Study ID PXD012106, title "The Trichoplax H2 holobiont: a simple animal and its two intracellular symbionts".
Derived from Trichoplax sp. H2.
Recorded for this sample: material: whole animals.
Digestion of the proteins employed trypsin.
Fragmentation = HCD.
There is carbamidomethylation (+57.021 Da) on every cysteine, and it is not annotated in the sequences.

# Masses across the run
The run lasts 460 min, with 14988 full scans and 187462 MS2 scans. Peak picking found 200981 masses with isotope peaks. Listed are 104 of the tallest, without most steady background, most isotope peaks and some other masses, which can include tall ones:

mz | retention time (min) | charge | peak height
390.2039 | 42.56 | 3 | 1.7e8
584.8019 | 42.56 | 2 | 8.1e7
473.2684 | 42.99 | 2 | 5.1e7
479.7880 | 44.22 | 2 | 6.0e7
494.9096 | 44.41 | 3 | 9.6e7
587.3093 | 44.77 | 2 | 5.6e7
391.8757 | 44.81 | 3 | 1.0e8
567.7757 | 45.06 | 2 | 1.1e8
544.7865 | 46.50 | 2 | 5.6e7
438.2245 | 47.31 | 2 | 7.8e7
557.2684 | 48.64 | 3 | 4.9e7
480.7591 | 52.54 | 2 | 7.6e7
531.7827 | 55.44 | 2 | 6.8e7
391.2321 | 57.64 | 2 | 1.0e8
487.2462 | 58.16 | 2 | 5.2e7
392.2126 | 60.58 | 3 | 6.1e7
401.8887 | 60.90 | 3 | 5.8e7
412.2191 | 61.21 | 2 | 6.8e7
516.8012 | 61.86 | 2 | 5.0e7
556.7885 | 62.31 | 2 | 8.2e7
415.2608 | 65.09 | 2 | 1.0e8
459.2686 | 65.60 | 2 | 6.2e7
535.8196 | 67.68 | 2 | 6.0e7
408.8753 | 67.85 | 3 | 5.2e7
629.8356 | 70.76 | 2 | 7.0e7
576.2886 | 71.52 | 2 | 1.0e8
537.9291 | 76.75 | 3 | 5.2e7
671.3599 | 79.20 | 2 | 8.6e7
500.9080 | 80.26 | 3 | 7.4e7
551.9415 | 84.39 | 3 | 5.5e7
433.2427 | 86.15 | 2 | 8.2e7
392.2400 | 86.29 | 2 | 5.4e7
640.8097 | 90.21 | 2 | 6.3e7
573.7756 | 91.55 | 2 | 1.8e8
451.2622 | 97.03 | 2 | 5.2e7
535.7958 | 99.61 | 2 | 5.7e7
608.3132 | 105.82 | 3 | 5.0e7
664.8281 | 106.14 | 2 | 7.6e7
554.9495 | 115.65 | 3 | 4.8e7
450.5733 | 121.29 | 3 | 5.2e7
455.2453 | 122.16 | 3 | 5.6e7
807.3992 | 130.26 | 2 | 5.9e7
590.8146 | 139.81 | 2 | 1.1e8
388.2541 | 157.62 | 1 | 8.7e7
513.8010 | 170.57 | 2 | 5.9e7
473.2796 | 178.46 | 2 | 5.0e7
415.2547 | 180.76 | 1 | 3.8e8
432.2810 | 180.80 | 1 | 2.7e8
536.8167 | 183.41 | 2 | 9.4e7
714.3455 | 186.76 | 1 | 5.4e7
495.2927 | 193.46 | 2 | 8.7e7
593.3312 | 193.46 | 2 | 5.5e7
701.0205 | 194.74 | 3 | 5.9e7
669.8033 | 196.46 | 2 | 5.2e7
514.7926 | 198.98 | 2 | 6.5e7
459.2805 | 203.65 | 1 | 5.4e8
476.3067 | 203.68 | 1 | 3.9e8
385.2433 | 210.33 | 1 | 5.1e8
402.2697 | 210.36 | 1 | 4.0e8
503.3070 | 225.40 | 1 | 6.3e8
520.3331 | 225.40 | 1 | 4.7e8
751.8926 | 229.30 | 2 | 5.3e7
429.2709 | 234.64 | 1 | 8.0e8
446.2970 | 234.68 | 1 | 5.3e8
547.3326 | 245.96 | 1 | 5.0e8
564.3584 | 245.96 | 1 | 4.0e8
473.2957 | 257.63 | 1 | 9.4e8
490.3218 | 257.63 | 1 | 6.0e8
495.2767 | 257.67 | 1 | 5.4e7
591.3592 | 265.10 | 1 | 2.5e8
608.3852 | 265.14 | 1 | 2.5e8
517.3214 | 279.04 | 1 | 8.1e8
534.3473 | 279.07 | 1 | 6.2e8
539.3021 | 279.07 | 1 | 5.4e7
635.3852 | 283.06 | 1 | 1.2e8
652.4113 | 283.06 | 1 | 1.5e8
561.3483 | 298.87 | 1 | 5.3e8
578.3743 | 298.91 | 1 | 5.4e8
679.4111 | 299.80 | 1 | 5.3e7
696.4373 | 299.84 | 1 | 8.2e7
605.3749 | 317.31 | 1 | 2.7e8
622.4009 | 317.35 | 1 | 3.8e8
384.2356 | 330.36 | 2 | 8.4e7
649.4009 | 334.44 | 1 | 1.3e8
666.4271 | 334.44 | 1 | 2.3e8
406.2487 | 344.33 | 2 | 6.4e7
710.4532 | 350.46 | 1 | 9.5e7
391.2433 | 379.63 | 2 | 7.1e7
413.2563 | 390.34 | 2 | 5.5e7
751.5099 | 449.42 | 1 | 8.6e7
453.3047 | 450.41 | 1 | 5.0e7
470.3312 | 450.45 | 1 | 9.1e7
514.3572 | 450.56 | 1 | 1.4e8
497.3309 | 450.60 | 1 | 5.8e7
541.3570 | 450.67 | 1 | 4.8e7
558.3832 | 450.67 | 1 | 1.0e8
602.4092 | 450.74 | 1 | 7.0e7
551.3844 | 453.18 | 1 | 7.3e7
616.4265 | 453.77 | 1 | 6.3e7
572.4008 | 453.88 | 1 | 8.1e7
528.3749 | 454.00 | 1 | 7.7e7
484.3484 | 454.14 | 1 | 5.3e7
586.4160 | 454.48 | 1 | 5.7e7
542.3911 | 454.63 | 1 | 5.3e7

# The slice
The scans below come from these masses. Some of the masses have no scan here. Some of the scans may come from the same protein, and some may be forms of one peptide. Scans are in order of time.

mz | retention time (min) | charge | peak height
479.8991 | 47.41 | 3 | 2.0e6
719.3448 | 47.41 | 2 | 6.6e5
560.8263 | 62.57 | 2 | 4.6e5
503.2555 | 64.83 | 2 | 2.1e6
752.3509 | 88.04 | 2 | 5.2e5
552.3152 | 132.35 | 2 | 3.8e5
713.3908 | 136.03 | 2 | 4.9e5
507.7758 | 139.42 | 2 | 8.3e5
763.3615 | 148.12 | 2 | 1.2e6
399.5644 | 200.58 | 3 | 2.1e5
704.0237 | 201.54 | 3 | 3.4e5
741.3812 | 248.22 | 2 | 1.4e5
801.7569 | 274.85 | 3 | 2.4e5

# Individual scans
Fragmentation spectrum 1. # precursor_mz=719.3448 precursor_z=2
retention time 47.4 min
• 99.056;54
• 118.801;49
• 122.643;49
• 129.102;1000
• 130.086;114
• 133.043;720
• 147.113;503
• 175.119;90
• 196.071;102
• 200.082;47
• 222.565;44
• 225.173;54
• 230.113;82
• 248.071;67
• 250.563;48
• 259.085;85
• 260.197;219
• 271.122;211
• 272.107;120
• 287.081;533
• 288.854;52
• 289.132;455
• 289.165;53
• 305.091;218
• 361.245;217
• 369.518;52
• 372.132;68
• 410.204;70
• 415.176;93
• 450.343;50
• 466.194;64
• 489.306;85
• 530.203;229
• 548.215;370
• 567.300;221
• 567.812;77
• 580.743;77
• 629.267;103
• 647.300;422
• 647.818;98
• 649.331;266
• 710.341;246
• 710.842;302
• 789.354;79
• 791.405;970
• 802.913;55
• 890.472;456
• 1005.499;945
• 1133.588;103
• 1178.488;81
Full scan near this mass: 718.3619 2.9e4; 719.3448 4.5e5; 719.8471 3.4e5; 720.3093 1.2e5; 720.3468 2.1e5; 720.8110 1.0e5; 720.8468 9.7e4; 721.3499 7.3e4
Top candidate: GSCKDVAACQTLK
Match probability: 99%
From: Expressed protein (TRIADDRAFT_63795, B3RTA4, Trichoplax adhaerens)
Identified fragments:
* 129.102 = y1-H2O
* 130.086 = y1-NH3
* 133.043 = Imm-C(cam)
* 147.113 = y1
* 230.113 = int QT
* 248.071 = int SC
* 260.197 = y2
* 287.081 = b3-H2O
* 289.132 = int CK
* 305.091 = b3
* 361.245 = y3
* 415.176 = b4-H2O
* 466.194 = b9-H2O++
* 489.306 = y4
* 530.203 = b5-H2O
* 548.215 = b5
* 567.300 = y10++
* 580.743 = b11-H2O++
* 629.267 = b6-H2O
* 649.331 = y5
* 710.341 = p-H2O++
* 710.842 = p-H2O++ isotope
* 789.354 = b8
* 791.405 = y7
* 890.472 = y8
* 1005.499 = y9
* 1133.588 = y10
* 1178.488 = b11

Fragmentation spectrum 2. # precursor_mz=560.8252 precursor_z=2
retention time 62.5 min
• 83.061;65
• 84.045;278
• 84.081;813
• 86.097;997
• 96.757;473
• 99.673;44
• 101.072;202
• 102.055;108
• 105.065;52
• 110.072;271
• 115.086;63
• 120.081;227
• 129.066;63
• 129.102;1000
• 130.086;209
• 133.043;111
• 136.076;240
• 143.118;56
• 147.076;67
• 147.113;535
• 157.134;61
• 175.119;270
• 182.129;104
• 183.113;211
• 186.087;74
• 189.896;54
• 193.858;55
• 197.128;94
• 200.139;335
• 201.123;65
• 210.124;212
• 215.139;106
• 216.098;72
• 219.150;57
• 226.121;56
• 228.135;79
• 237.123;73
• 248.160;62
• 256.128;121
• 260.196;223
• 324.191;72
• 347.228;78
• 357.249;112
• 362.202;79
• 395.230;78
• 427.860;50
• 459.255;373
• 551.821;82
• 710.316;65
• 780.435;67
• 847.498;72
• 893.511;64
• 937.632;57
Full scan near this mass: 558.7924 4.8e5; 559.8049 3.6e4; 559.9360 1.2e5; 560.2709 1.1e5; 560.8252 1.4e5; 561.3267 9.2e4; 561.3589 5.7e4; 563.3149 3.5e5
Top candidate: QVIALHPNTK
Match probability: 99%
From: beta-N-acetylhexosaminidase (TRIADDRAFT_2382, B3RUQ5, Trichoplax adhaerens)
Identified fragments:
* 84.045 = Imm-Q-NH3
* 84.081 = Imm-K-NH3
* 86.097 = Imm-L/I
* 101.072 = a1
* 110.072 = Imm-H
* 129.102 = y1-H2O
* 130.086 = y1-NH3
* 147.113 = y1
* 200.139 = a2
* 210.124 = b2-H2O
* 228.135 = b2
* 248.160 = y2
* 324.191 = b3-NH3
* 362.202 = y3
* 395.230 = b4-NH3
* 459.255 = y4
* 551.821 = p-H2O++
* 780.435 = y7
* 893.511 = y8

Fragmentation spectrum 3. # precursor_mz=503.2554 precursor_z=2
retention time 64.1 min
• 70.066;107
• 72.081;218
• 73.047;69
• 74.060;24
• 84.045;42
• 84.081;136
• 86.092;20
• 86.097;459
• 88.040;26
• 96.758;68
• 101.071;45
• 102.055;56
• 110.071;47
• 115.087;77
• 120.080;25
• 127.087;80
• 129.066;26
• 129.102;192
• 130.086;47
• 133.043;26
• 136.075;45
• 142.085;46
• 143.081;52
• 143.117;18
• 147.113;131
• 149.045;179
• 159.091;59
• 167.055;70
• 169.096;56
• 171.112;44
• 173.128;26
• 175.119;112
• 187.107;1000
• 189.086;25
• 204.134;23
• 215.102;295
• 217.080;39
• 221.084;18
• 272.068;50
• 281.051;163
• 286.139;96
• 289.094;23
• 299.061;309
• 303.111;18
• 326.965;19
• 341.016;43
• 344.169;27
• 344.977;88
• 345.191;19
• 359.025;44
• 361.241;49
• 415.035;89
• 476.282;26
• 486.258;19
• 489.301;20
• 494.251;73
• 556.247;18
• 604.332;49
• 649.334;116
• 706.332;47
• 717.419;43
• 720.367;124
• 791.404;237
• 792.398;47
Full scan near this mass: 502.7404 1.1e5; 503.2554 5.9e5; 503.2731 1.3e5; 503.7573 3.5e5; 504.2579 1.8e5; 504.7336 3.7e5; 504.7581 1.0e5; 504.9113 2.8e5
Relative to scan 1, this peptide measures about 432.18 Da lighter. Shared peaks include that scan's y1, y3, y4, y5 and y7.
Top candidate: DVAACQTLK
Match probability: 99%
From: Expressed protein (TRIADDRAFT_63795, B3RTA4, Trichoplax adhaerens)
Identified fragments:
* 72.081 = Imm-V
* 74.060 = Imm-T
* 84.045 = Imm-Q-NH3
* 84.081 = Imm-K-NH3
* 86.097 = Imm-L/I
* 88.040 = a1
* 101.071 = Imm-Q
* 115.087 = int AA-CO
* 129.102 = y1-H2O
* 130.086 = y1-NH3
* 133.043 = Imm-C(cam)
* 143.081 = int AA
* 143.117 = int VA-CO
* 147.113 = y1
* 171.112 = int VA
* 187.107 = a2
* 215.102 = b2
* 286.139 = b3
* 289.094 = int CQ
* 303.111 = int AAC
* 361.241 = y3
* 489.301 = y4
* 494.251 = p-H2O++
* 649.334 = y5
* 720.367 = y6
* 791.404 = y7

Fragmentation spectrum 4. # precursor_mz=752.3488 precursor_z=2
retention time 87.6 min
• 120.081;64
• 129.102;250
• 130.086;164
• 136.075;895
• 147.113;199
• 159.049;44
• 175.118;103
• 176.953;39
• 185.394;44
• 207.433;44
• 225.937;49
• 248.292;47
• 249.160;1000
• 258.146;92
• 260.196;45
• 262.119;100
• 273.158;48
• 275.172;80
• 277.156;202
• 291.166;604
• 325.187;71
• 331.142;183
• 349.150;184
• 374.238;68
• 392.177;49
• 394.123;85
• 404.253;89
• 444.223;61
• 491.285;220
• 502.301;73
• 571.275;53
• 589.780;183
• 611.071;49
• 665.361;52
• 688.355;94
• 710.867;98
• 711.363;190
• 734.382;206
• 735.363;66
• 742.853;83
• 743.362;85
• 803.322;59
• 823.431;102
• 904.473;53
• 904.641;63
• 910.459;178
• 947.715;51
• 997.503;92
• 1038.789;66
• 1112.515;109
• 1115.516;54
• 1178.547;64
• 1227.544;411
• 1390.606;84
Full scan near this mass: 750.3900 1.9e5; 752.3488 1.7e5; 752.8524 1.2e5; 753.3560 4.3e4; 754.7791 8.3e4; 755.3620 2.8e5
Top candidate: IYDDSSGTYQVQK
Match probability: 99%
From: beta-N-acetylhexosaminidase (TRIADDRAFT_2382, B3RUQ5, Trichoplax adhaerens)
Identified fragments:
* 129.102 = y1-H2O
* 130.086 = y1-NH3
* 136.075 = Imm-Y
* 147.113 = y1
* 249.160 = a2
* 258.146 = y2-NH3
* 275.172 = y2
* 277.156 = b2
* 374.238 = y3
* 392.177 = b3
* 394.123 = int YDD
* 502.301 = y4
* 665.361 = y5
* 823.431 = y7
* 910.459 = y8
* 997.503 = y9
* 1112.515 = y10
* 1227.544 = y11
* 1390.606 = y12

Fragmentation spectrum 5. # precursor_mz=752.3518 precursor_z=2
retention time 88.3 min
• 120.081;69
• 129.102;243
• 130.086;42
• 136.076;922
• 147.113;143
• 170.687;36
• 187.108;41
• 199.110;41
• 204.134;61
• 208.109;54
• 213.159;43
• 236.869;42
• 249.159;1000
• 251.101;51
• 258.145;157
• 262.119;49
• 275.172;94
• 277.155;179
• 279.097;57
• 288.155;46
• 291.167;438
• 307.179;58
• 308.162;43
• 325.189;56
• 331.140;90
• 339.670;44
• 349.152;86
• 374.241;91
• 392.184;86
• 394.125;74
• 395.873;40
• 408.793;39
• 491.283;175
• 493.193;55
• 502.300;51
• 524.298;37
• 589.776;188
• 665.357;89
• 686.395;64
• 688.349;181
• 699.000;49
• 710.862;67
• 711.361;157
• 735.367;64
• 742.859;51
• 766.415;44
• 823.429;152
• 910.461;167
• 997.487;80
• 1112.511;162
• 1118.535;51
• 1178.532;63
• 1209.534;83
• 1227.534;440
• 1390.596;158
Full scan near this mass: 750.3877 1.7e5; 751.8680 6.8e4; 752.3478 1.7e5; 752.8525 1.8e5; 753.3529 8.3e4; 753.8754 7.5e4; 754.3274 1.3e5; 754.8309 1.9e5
The same precursor as scan 4. Shared peaks include scan 4's y4, y5, y7, y8, y9, y10, y11 and y12.
Top candidate: IYDDSSGTYQVQK
Match probability: 99%
From: beta-N-acetylhexosaminidase (TRIADDRAFT_2382, B3RUQ5, Trichoplax adhaerens)
Identified fragments:
* 129.102 = y1-H2O
* 130.086 = y1-NH3
* 136.076 = Imm-Y
* 147.113 = y1
* 249.159 = a2
* 251.101 = int YD-CO
* 258.145 = y2-NH3
* 275.172 = y2
* 277.155 = b2
* 279.097 = int YD
* 374.241 = y3
* 392.184 = b3
* 394.125 = int YDD
* 502.300 = y4
* 665.357 = y5
* 766.415 = y6
* 823.429 = y7
* 910.461 = y8
* 997.487 = y9
* 1112.511 = y10
* 1209.534 = y11-H2O
* 1227.534 = y11
* 1390.596 = y12

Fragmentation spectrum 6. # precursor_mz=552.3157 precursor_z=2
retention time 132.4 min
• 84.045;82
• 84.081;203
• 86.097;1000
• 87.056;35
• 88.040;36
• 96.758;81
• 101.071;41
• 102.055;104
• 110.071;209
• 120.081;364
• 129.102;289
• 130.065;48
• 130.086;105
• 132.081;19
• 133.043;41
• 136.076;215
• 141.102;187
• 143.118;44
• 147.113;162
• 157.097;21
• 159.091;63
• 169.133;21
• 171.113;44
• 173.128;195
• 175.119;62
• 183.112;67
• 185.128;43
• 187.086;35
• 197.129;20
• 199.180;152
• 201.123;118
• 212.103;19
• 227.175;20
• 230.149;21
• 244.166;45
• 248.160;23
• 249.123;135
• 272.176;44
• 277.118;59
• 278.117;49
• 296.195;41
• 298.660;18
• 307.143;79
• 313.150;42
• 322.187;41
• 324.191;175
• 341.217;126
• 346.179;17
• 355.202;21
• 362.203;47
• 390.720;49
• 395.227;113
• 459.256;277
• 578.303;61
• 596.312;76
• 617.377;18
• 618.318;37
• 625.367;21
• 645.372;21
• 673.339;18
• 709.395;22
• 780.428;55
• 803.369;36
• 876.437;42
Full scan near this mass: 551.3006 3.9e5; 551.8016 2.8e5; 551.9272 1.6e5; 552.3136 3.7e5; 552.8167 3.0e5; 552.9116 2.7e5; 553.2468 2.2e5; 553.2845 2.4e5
Against scan 2, the neutral mass is about 17.02 Da lighter. Shared peaks include scan 2's y1, y2, y3, y4 and y7.
Top candidate: (-17.03)-QVIALHPNTK
Match probability: 99%
From: beta-N-acetylhexosaminidase (TRIADDRAFT_2382, B3RUQ5, Trichoplax adhaerens)
Identified fragments:
* 84.045 = a1
* 84.081 = Imm-K-NH3
* 86.097 = Imm-L/I
* 87.056 = Imm-N
* 101.071 = Imm-Q
* 110.071 = Imm-H
* 129.102 = y1-H2O
* 130.086 = y1-NH3
* 147.113 = y1
* 183.112 = a2
* 185.128 = int IA
* 212.103 = int PN
* 230.149 = y2-H2O
* 248.160 = y2
* 296.195 = a3
* 298.660 = y5++
* 313.150 = int PNT
* 322.187 = int ALH
* 324.191 = b3
* 355.202 = y6++
* 362.203 = y3
* 390.720 = y7++
* 395.227 = b4
* 459.256 = y4
* 578.303 = y5-H2O
* 596.312 = y5
* 617.377 = a6
* 645.372 = b6
* 709.395 = y6
* 780.428 = y7

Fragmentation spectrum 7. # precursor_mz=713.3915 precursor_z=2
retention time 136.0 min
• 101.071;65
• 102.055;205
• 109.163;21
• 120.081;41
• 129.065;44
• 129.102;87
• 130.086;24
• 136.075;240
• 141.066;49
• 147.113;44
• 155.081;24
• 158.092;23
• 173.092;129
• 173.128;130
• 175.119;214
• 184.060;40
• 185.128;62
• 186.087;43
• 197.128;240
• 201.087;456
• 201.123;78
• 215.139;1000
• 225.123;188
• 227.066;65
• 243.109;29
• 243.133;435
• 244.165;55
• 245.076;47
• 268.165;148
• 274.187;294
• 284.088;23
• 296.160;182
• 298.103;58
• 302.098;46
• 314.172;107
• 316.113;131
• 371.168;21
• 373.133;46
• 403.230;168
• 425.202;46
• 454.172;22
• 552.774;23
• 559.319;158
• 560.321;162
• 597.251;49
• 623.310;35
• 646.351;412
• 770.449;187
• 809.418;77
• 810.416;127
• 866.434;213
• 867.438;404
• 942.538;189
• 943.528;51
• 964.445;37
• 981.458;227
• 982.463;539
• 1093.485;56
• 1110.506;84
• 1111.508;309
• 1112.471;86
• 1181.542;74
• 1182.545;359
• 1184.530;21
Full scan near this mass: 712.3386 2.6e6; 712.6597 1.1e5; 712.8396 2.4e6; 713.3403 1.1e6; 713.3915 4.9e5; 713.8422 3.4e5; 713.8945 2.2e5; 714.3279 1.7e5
Top candidate: ANQGITAPISAQVR
Match probability: 90%
From: RNA-binding protein 5 (TRIADDRAFT_55476, B3RUZ9, Trichoplax adhaerens)
Identified fragments:
* 101.071 = Imm-Q
* 158.092 = a2
* 175.119 = y1
* 186.087 = b2
* 274.187 = y2
* 371.168 = b4
* 560.321 = y5
* 770.449 = y7
* 942.538 = y9
Probable second peptide in the scan: ELAEDGYSGVEVR (2+, m/z 712.34): b2 243.133, b3 314.172, y3 403.230, y5 559.319, y6 646.351, y7 809.418, y8 866.434, y9 981.458, y10 1110.506, y11 1181.542

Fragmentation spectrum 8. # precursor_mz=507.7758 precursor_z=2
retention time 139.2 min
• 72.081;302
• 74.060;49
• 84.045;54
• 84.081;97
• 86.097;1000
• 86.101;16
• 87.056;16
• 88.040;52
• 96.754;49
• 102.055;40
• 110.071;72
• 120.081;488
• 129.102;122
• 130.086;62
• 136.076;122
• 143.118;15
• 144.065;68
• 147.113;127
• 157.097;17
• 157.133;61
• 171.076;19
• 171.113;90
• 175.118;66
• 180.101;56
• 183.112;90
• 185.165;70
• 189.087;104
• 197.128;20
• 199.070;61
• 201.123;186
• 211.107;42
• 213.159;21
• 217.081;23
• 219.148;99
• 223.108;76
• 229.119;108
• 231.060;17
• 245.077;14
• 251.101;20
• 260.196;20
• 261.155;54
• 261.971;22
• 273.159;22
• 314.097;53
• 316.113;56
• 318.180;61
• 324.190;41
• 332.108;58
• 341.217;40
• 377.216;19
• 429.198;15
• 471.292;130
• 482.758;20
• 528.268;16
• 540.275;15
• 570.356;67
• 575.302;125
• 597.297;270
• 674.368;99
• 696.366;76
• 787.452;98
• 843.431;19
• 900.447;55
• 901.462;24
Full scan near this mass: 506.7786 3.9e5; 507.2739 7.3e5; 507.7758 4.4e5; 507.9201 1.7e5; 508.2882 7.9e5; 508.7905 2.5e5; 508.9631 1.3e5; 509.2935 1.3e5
Top candidate: DTDIVPLNK
Match probability: 85%
From: beta-N-acetylhexosaminidase (TRIADDRAFT_2382, B3RUQ5, Trichoplax adhaerens)
Identified fragments:
* 72.081 = Imm-V
* 74.060 = Imm-T
* 84.081 = Imm-K-NH3
* 86.097 = Imm-L/I
* 87.056 = Imm-N
* 88.040 = a1
* 129.102 = y1-H2O
* 130.086 = y1-NH3
* 147.113 = y1
* 189.087 = a2
* 199.070 = b2-H2O
* 217.081 = b2
* 261.155 = y2
* 314.097 = b3-H2O
* 332.108 = b3
* 471.292 = y4
* 570.356 = y5
Probable second peptide in the scan: IGFVGYTTR (2+, m/z 507.27): b2 171.113, y1 175.118, b3 318.180, y3 377.216, y4 540.275, y5 597.297, y6 696.366, y7 843.431

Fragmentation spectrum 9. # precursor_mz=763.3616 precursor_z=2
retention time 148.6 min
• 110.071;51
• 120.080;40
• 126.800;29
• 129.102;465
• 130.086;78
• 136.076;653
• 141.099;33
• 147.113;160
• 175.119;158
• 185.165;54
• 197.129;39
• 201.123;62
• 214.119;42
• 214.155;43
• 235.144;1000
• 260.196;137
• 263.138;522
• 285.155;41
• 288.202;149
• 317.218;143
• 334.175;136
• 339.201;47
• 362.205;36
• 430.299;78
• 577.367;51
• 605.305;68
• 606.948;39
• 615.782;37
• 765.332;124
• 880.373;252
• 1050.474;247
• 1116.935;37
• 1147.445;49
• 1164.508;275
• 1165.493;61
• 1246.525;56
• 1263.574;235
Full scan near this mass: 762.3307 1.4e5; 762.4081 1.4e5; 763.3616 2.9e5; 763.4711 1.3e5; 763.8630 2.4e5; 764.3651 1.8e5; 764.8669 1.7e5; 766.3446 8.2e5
Top candidate: YVVNGLDCGCQLK
Match probability: 99%
From: Expressed protein (TRIADDRAFT_63795, B3RTA4, Trichoplax adhaerens)
Identified fragments:
* 129.102 = y1-H2O
* 130.086 = y1-NH3
* 136.076 = Imm-Y
* 147.113 = y1
* 214.119 = int VN
* 235.144 = a2
* 260.196 = y2
* 263.138 = b2
* 285.155 = int NGL
* 362.205 = b3
* 605.305 = y5
* 765.332 = y6
* 880.373 = y7
* 1050.474 = y9
* 1164.508 = y10
* 1263.574 = y11

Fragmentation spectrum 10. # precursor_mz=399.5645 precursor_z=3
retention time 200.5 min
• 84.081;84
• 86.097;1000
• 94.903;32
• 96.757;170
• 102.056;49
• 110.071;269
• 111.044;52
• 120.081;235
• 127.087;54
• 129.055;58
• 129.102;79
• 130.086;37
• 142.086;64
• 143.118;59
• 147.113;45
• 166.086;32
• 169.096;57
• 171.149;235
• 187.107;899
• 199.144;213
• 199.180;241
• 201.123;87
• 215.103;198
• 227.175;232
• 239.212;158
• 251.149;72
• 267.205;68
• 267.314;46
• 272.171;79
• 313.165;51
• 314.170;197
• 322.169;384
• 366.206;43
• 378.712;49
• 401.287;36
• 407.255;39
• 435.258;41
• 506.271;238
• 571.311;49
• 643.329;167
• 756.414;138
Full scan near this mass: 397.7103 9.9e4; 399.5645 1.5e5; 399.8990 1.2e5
Top candidate: DVILLHSFPR
Match probability: 99%
From: GST N-terminal domain-containing protein (TRIADDRAFT_29295, B3S5C1, Trichoplax adhaerens)
Identified fragments:
* 86.097 = Imm-L/I
* 110.071 = Imm-H
* 120.081 = Imm-F
* 187.107 = a2
* 199.180 = int IL-CO
* 215.103 = b2
* 227.175 = int IL
* 251.149 = int LH
* 272.171 = y2
* 313.165 = y5-H2O++
* 322.169 = y5++
* 378.712 = y6++
* 435.258 = y7++
* 506.271 = y4
* 643.329 = y5
* 756.414 = y6

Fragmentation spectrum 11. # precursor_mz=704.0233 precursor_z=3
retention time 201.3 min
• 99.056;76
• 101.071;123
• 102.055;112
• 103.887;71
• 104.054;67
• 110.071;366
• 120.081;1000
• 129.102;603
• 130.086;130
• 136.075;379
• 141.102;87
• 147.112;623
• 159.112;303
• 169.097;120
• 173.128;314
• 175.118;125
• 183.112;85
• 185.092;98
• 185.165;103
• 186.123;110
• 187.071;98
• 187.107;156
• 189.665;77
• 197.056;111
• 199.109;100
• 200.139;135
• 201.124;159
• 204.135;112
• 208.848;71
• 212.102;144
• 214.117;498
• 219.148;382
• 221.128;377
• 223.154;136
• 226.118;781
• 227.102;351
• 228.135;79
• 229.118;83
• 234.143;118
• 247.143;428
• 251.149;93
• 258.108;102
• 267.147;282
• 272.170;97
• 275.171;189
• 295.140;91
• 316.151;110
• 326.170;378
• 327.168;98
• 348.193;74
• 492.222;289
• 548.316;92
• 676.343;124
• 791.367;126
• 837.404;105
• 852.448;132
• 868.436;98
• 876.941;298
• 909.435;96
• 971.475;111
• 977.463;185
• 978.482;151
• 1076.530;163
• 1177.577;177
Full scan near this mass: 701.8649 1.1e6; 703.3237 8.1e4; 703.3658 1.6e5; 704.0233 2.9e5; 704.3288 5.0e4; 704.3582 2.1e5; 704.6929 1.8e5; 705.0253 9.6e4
Top candidate: GSVNPEVIHTVSVDALGCAGK
Match probability: 99%
From: beta-N-acetylhexosaminidase (TRIADDRAFT_2382, B3RUQ5, Trichoplax adhaerens)
Identified fragments:
* 102.055 = Imm-E
* 110.071 = Imm-H
* 129.102 = y1-H2O
* 130.086 = y1-NH3
* 147.112 = y1
* 186.123 = y2-H2O
* 187.107 = y2-NH3
* 204.135 = y2
* 226.118 = b3-H2O
* 275.171 = y3
* 326.170 = int PEV
* 492.222 = y5
* 676.343 = y7
* 791.367 = y8
* 868.436 = y17-NH3++
* 876.941 = y17++
* 909.435 = b18-H2O++
* 977.463 = y10
* 1076.530 = y11
* 1177.577 = y12

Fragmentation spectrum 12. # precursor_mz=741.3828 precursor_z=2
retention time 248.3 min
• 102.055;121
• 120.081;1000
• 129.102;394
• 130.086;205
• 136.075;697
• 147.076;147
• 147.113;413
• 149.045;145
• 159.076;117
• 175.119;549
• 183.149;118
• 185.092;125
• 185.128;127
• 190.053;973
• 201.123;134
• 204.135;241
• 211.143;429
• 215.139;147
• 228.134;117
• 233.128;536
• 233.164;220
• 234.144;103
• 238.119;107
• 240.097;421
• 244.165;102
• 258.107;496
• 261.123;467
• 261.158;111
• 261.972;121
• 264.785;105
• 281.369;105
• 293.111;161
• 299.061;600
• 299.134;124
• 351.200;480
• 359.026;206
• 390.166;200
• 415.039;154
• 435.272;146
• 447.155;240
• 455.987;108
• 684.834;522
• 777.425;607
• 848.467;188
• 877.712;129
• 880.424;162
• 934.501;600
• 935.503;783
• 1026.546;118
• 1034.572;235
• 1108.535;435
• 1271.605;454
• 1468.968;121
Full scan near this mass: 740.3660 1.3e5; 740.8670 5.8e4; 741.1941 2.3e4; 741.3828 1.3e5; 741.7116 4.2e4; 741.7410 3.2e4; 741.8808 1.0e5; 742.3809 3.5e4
Top candidate: IPYEVDDSIVFGK
Match probability: 90%
From: GST N-terminal domain-containing protein (TRIADDRAFT_29295, B3S5C1, Trichoplax adhaerens)
Identified fragments:
* 102.055 = Imm-E
* 120.081 = Imm-F
* 129.102 = y1-H2O
* 130.086 = y1-NH3
* 136.075 = Imm-Y
* 147.113 = y1
* 183.149 = a2
* 204.135 = y2
* 211.143 = b2
* 351.200 = y3
* 390.166 = int PYE
* 684.834 = y12++
* 880.424 = y8
* 1108.535 = y10
* 1271.605 = y11

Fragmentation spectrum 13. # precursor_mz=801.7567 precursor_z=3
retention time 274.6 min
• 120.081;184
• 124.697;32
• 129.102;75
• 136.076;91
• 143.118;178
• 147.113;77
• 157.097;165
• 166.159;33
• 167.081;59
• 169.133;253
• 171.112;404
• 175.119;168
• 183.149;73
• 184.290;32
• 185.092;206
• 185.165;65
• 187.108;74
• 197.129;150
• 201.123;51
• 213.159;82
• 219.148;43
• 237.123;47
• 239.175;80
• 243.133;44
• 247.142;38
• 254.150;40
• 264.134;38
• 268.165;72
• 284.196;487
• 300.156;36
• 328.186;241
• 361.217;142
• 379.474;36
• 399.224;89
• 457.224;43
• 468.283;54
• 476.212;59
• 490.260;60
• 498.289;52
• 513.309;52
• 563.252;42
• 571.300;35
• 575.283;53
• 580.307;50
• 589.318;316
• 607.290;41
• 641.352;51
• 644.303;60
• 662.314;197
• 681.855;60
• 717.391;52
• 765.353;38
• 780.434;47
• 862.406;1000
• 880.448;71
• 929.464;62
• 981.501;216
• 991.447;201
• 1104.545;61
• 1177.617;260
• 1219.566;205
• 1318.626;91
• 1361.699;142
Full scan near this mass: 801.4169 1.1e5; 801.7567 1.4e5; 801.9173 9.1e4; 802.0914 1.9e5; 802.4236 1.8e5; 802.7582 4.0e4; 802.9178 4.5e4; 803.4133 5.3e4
Top candidate: SPSQYVPIGLPSPVTYQVNTQK
Match probability: 99%
From: Expressed protein (TRIADDRAFT_63795, B3RTA4, Trichoplax adhaerens)
Identified fragments:
* 129.102 = y1-H2O
* 136.076 = Imm-Y
* 147.113 = y1
* 157.097 = a2
* 167.081 = b2-H2O
* 185.092 = b2
* 237.123 = y4-NH3++
* 268.165 = int PIG
* 476.212 = int PSQY
* 490.260 = y4
* 563.252 = b5
* 575.283 = int PSQYV
* 580.307 = y10-H2O++
* 589.318 = y10++
* 644.303 = b6-H2O
* 662.314 = b6
* 717.391 = y6
* 880.448 = y7
* 929.464 = b9
* 981.501 = y8
* 1177.617 = y10
* 1361.699 = y12
Probable second peptide in the scan: AVLVDLEPGTMDSVR (2+, m/z 801.42): b2 171.112, y1 175.119, b3 284.196, y3 361.217, b5 498.289, y5 607.290, y7 765.353, y8 862.406, y9 991.447, y11 1219.566, y12 1318.626

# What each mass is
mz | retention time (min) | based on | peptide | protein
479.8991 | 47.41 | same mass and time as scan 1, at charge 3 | GSCKDVAACQTLK | Expressed protein (B3RTA4)
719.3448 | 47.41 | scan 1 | GSCKDVAACQTLK | Expressed protein (B3RTA4)
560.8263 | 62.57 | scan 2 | QVIALHPNTK | beta-N-acetylhexosaminidase (B3RUQ5)
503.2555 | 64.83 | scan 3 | DVAACQTLK | Expressed protein (B3RTA4)
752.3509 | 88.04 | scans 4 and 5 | IYDDSSGTYQVQK | beta-N-acetylhexosaminidase (B3RUQ5)
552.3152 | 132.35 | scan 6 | (-17.03)-QVIALHPNTK | beta-N-acetylhexosaminidase (B3RUQ5)
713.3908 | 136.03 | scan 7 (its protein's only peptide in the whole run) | ANQGITAPISAQVR | RNA-binding protein 5 (B3RUZ9) (rests on one peptide)
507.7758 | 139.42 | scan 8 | DTDIVPLNK | beta-N-acetylhexosaminidase (B3RUQ5)
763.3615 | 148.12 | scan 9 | YVVNGLDCGCQLK | Expressed protein (B3RTA4)
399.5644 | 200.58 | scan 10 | DVILLHSFPR | GST N-terminal domain-containing protein (B3S5C1)
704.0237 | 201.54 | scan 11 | GSVNPEVIHTVSVDALGCAGK | beta-N-acetylhexosaminidase (B3RUQ5)
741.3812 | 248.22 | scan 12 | IPYEVDDSIVFGK | GST N-terminal domain-containing protein (B3S5C1)
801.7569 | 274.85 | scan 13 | SPSQYVPIGLPSPVTYQVNTQK | Expressed protein (B3RTA4)

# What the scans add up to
- Scans 1, 3, 9 and 13: 4 peptides of Expressed protein (TRIADDRAFT_63795, B3RTA4, Trichoplax adhaerens). These scans cover residues 37-49 and 100-134 of its 270 residues.
- Scans 2, 4, 5, 6, 8 and 11: 4 peptides of beta-N-acetylhexosaminidase (TRIADDRAFT_2382, B3RUQ5, Trichoplax adhaerens). These scans cover residues 130-139, 253-261 and 319-352 of its 373 residues.
- Scans 10 and 12: 2 peptides of GST N-terminal domain-containing protein (TRIADDRAFT_29295, B3S5C1, Trichoplax adhaerens). These scans cover residues 39-48 and 71-83 of its 283 residues.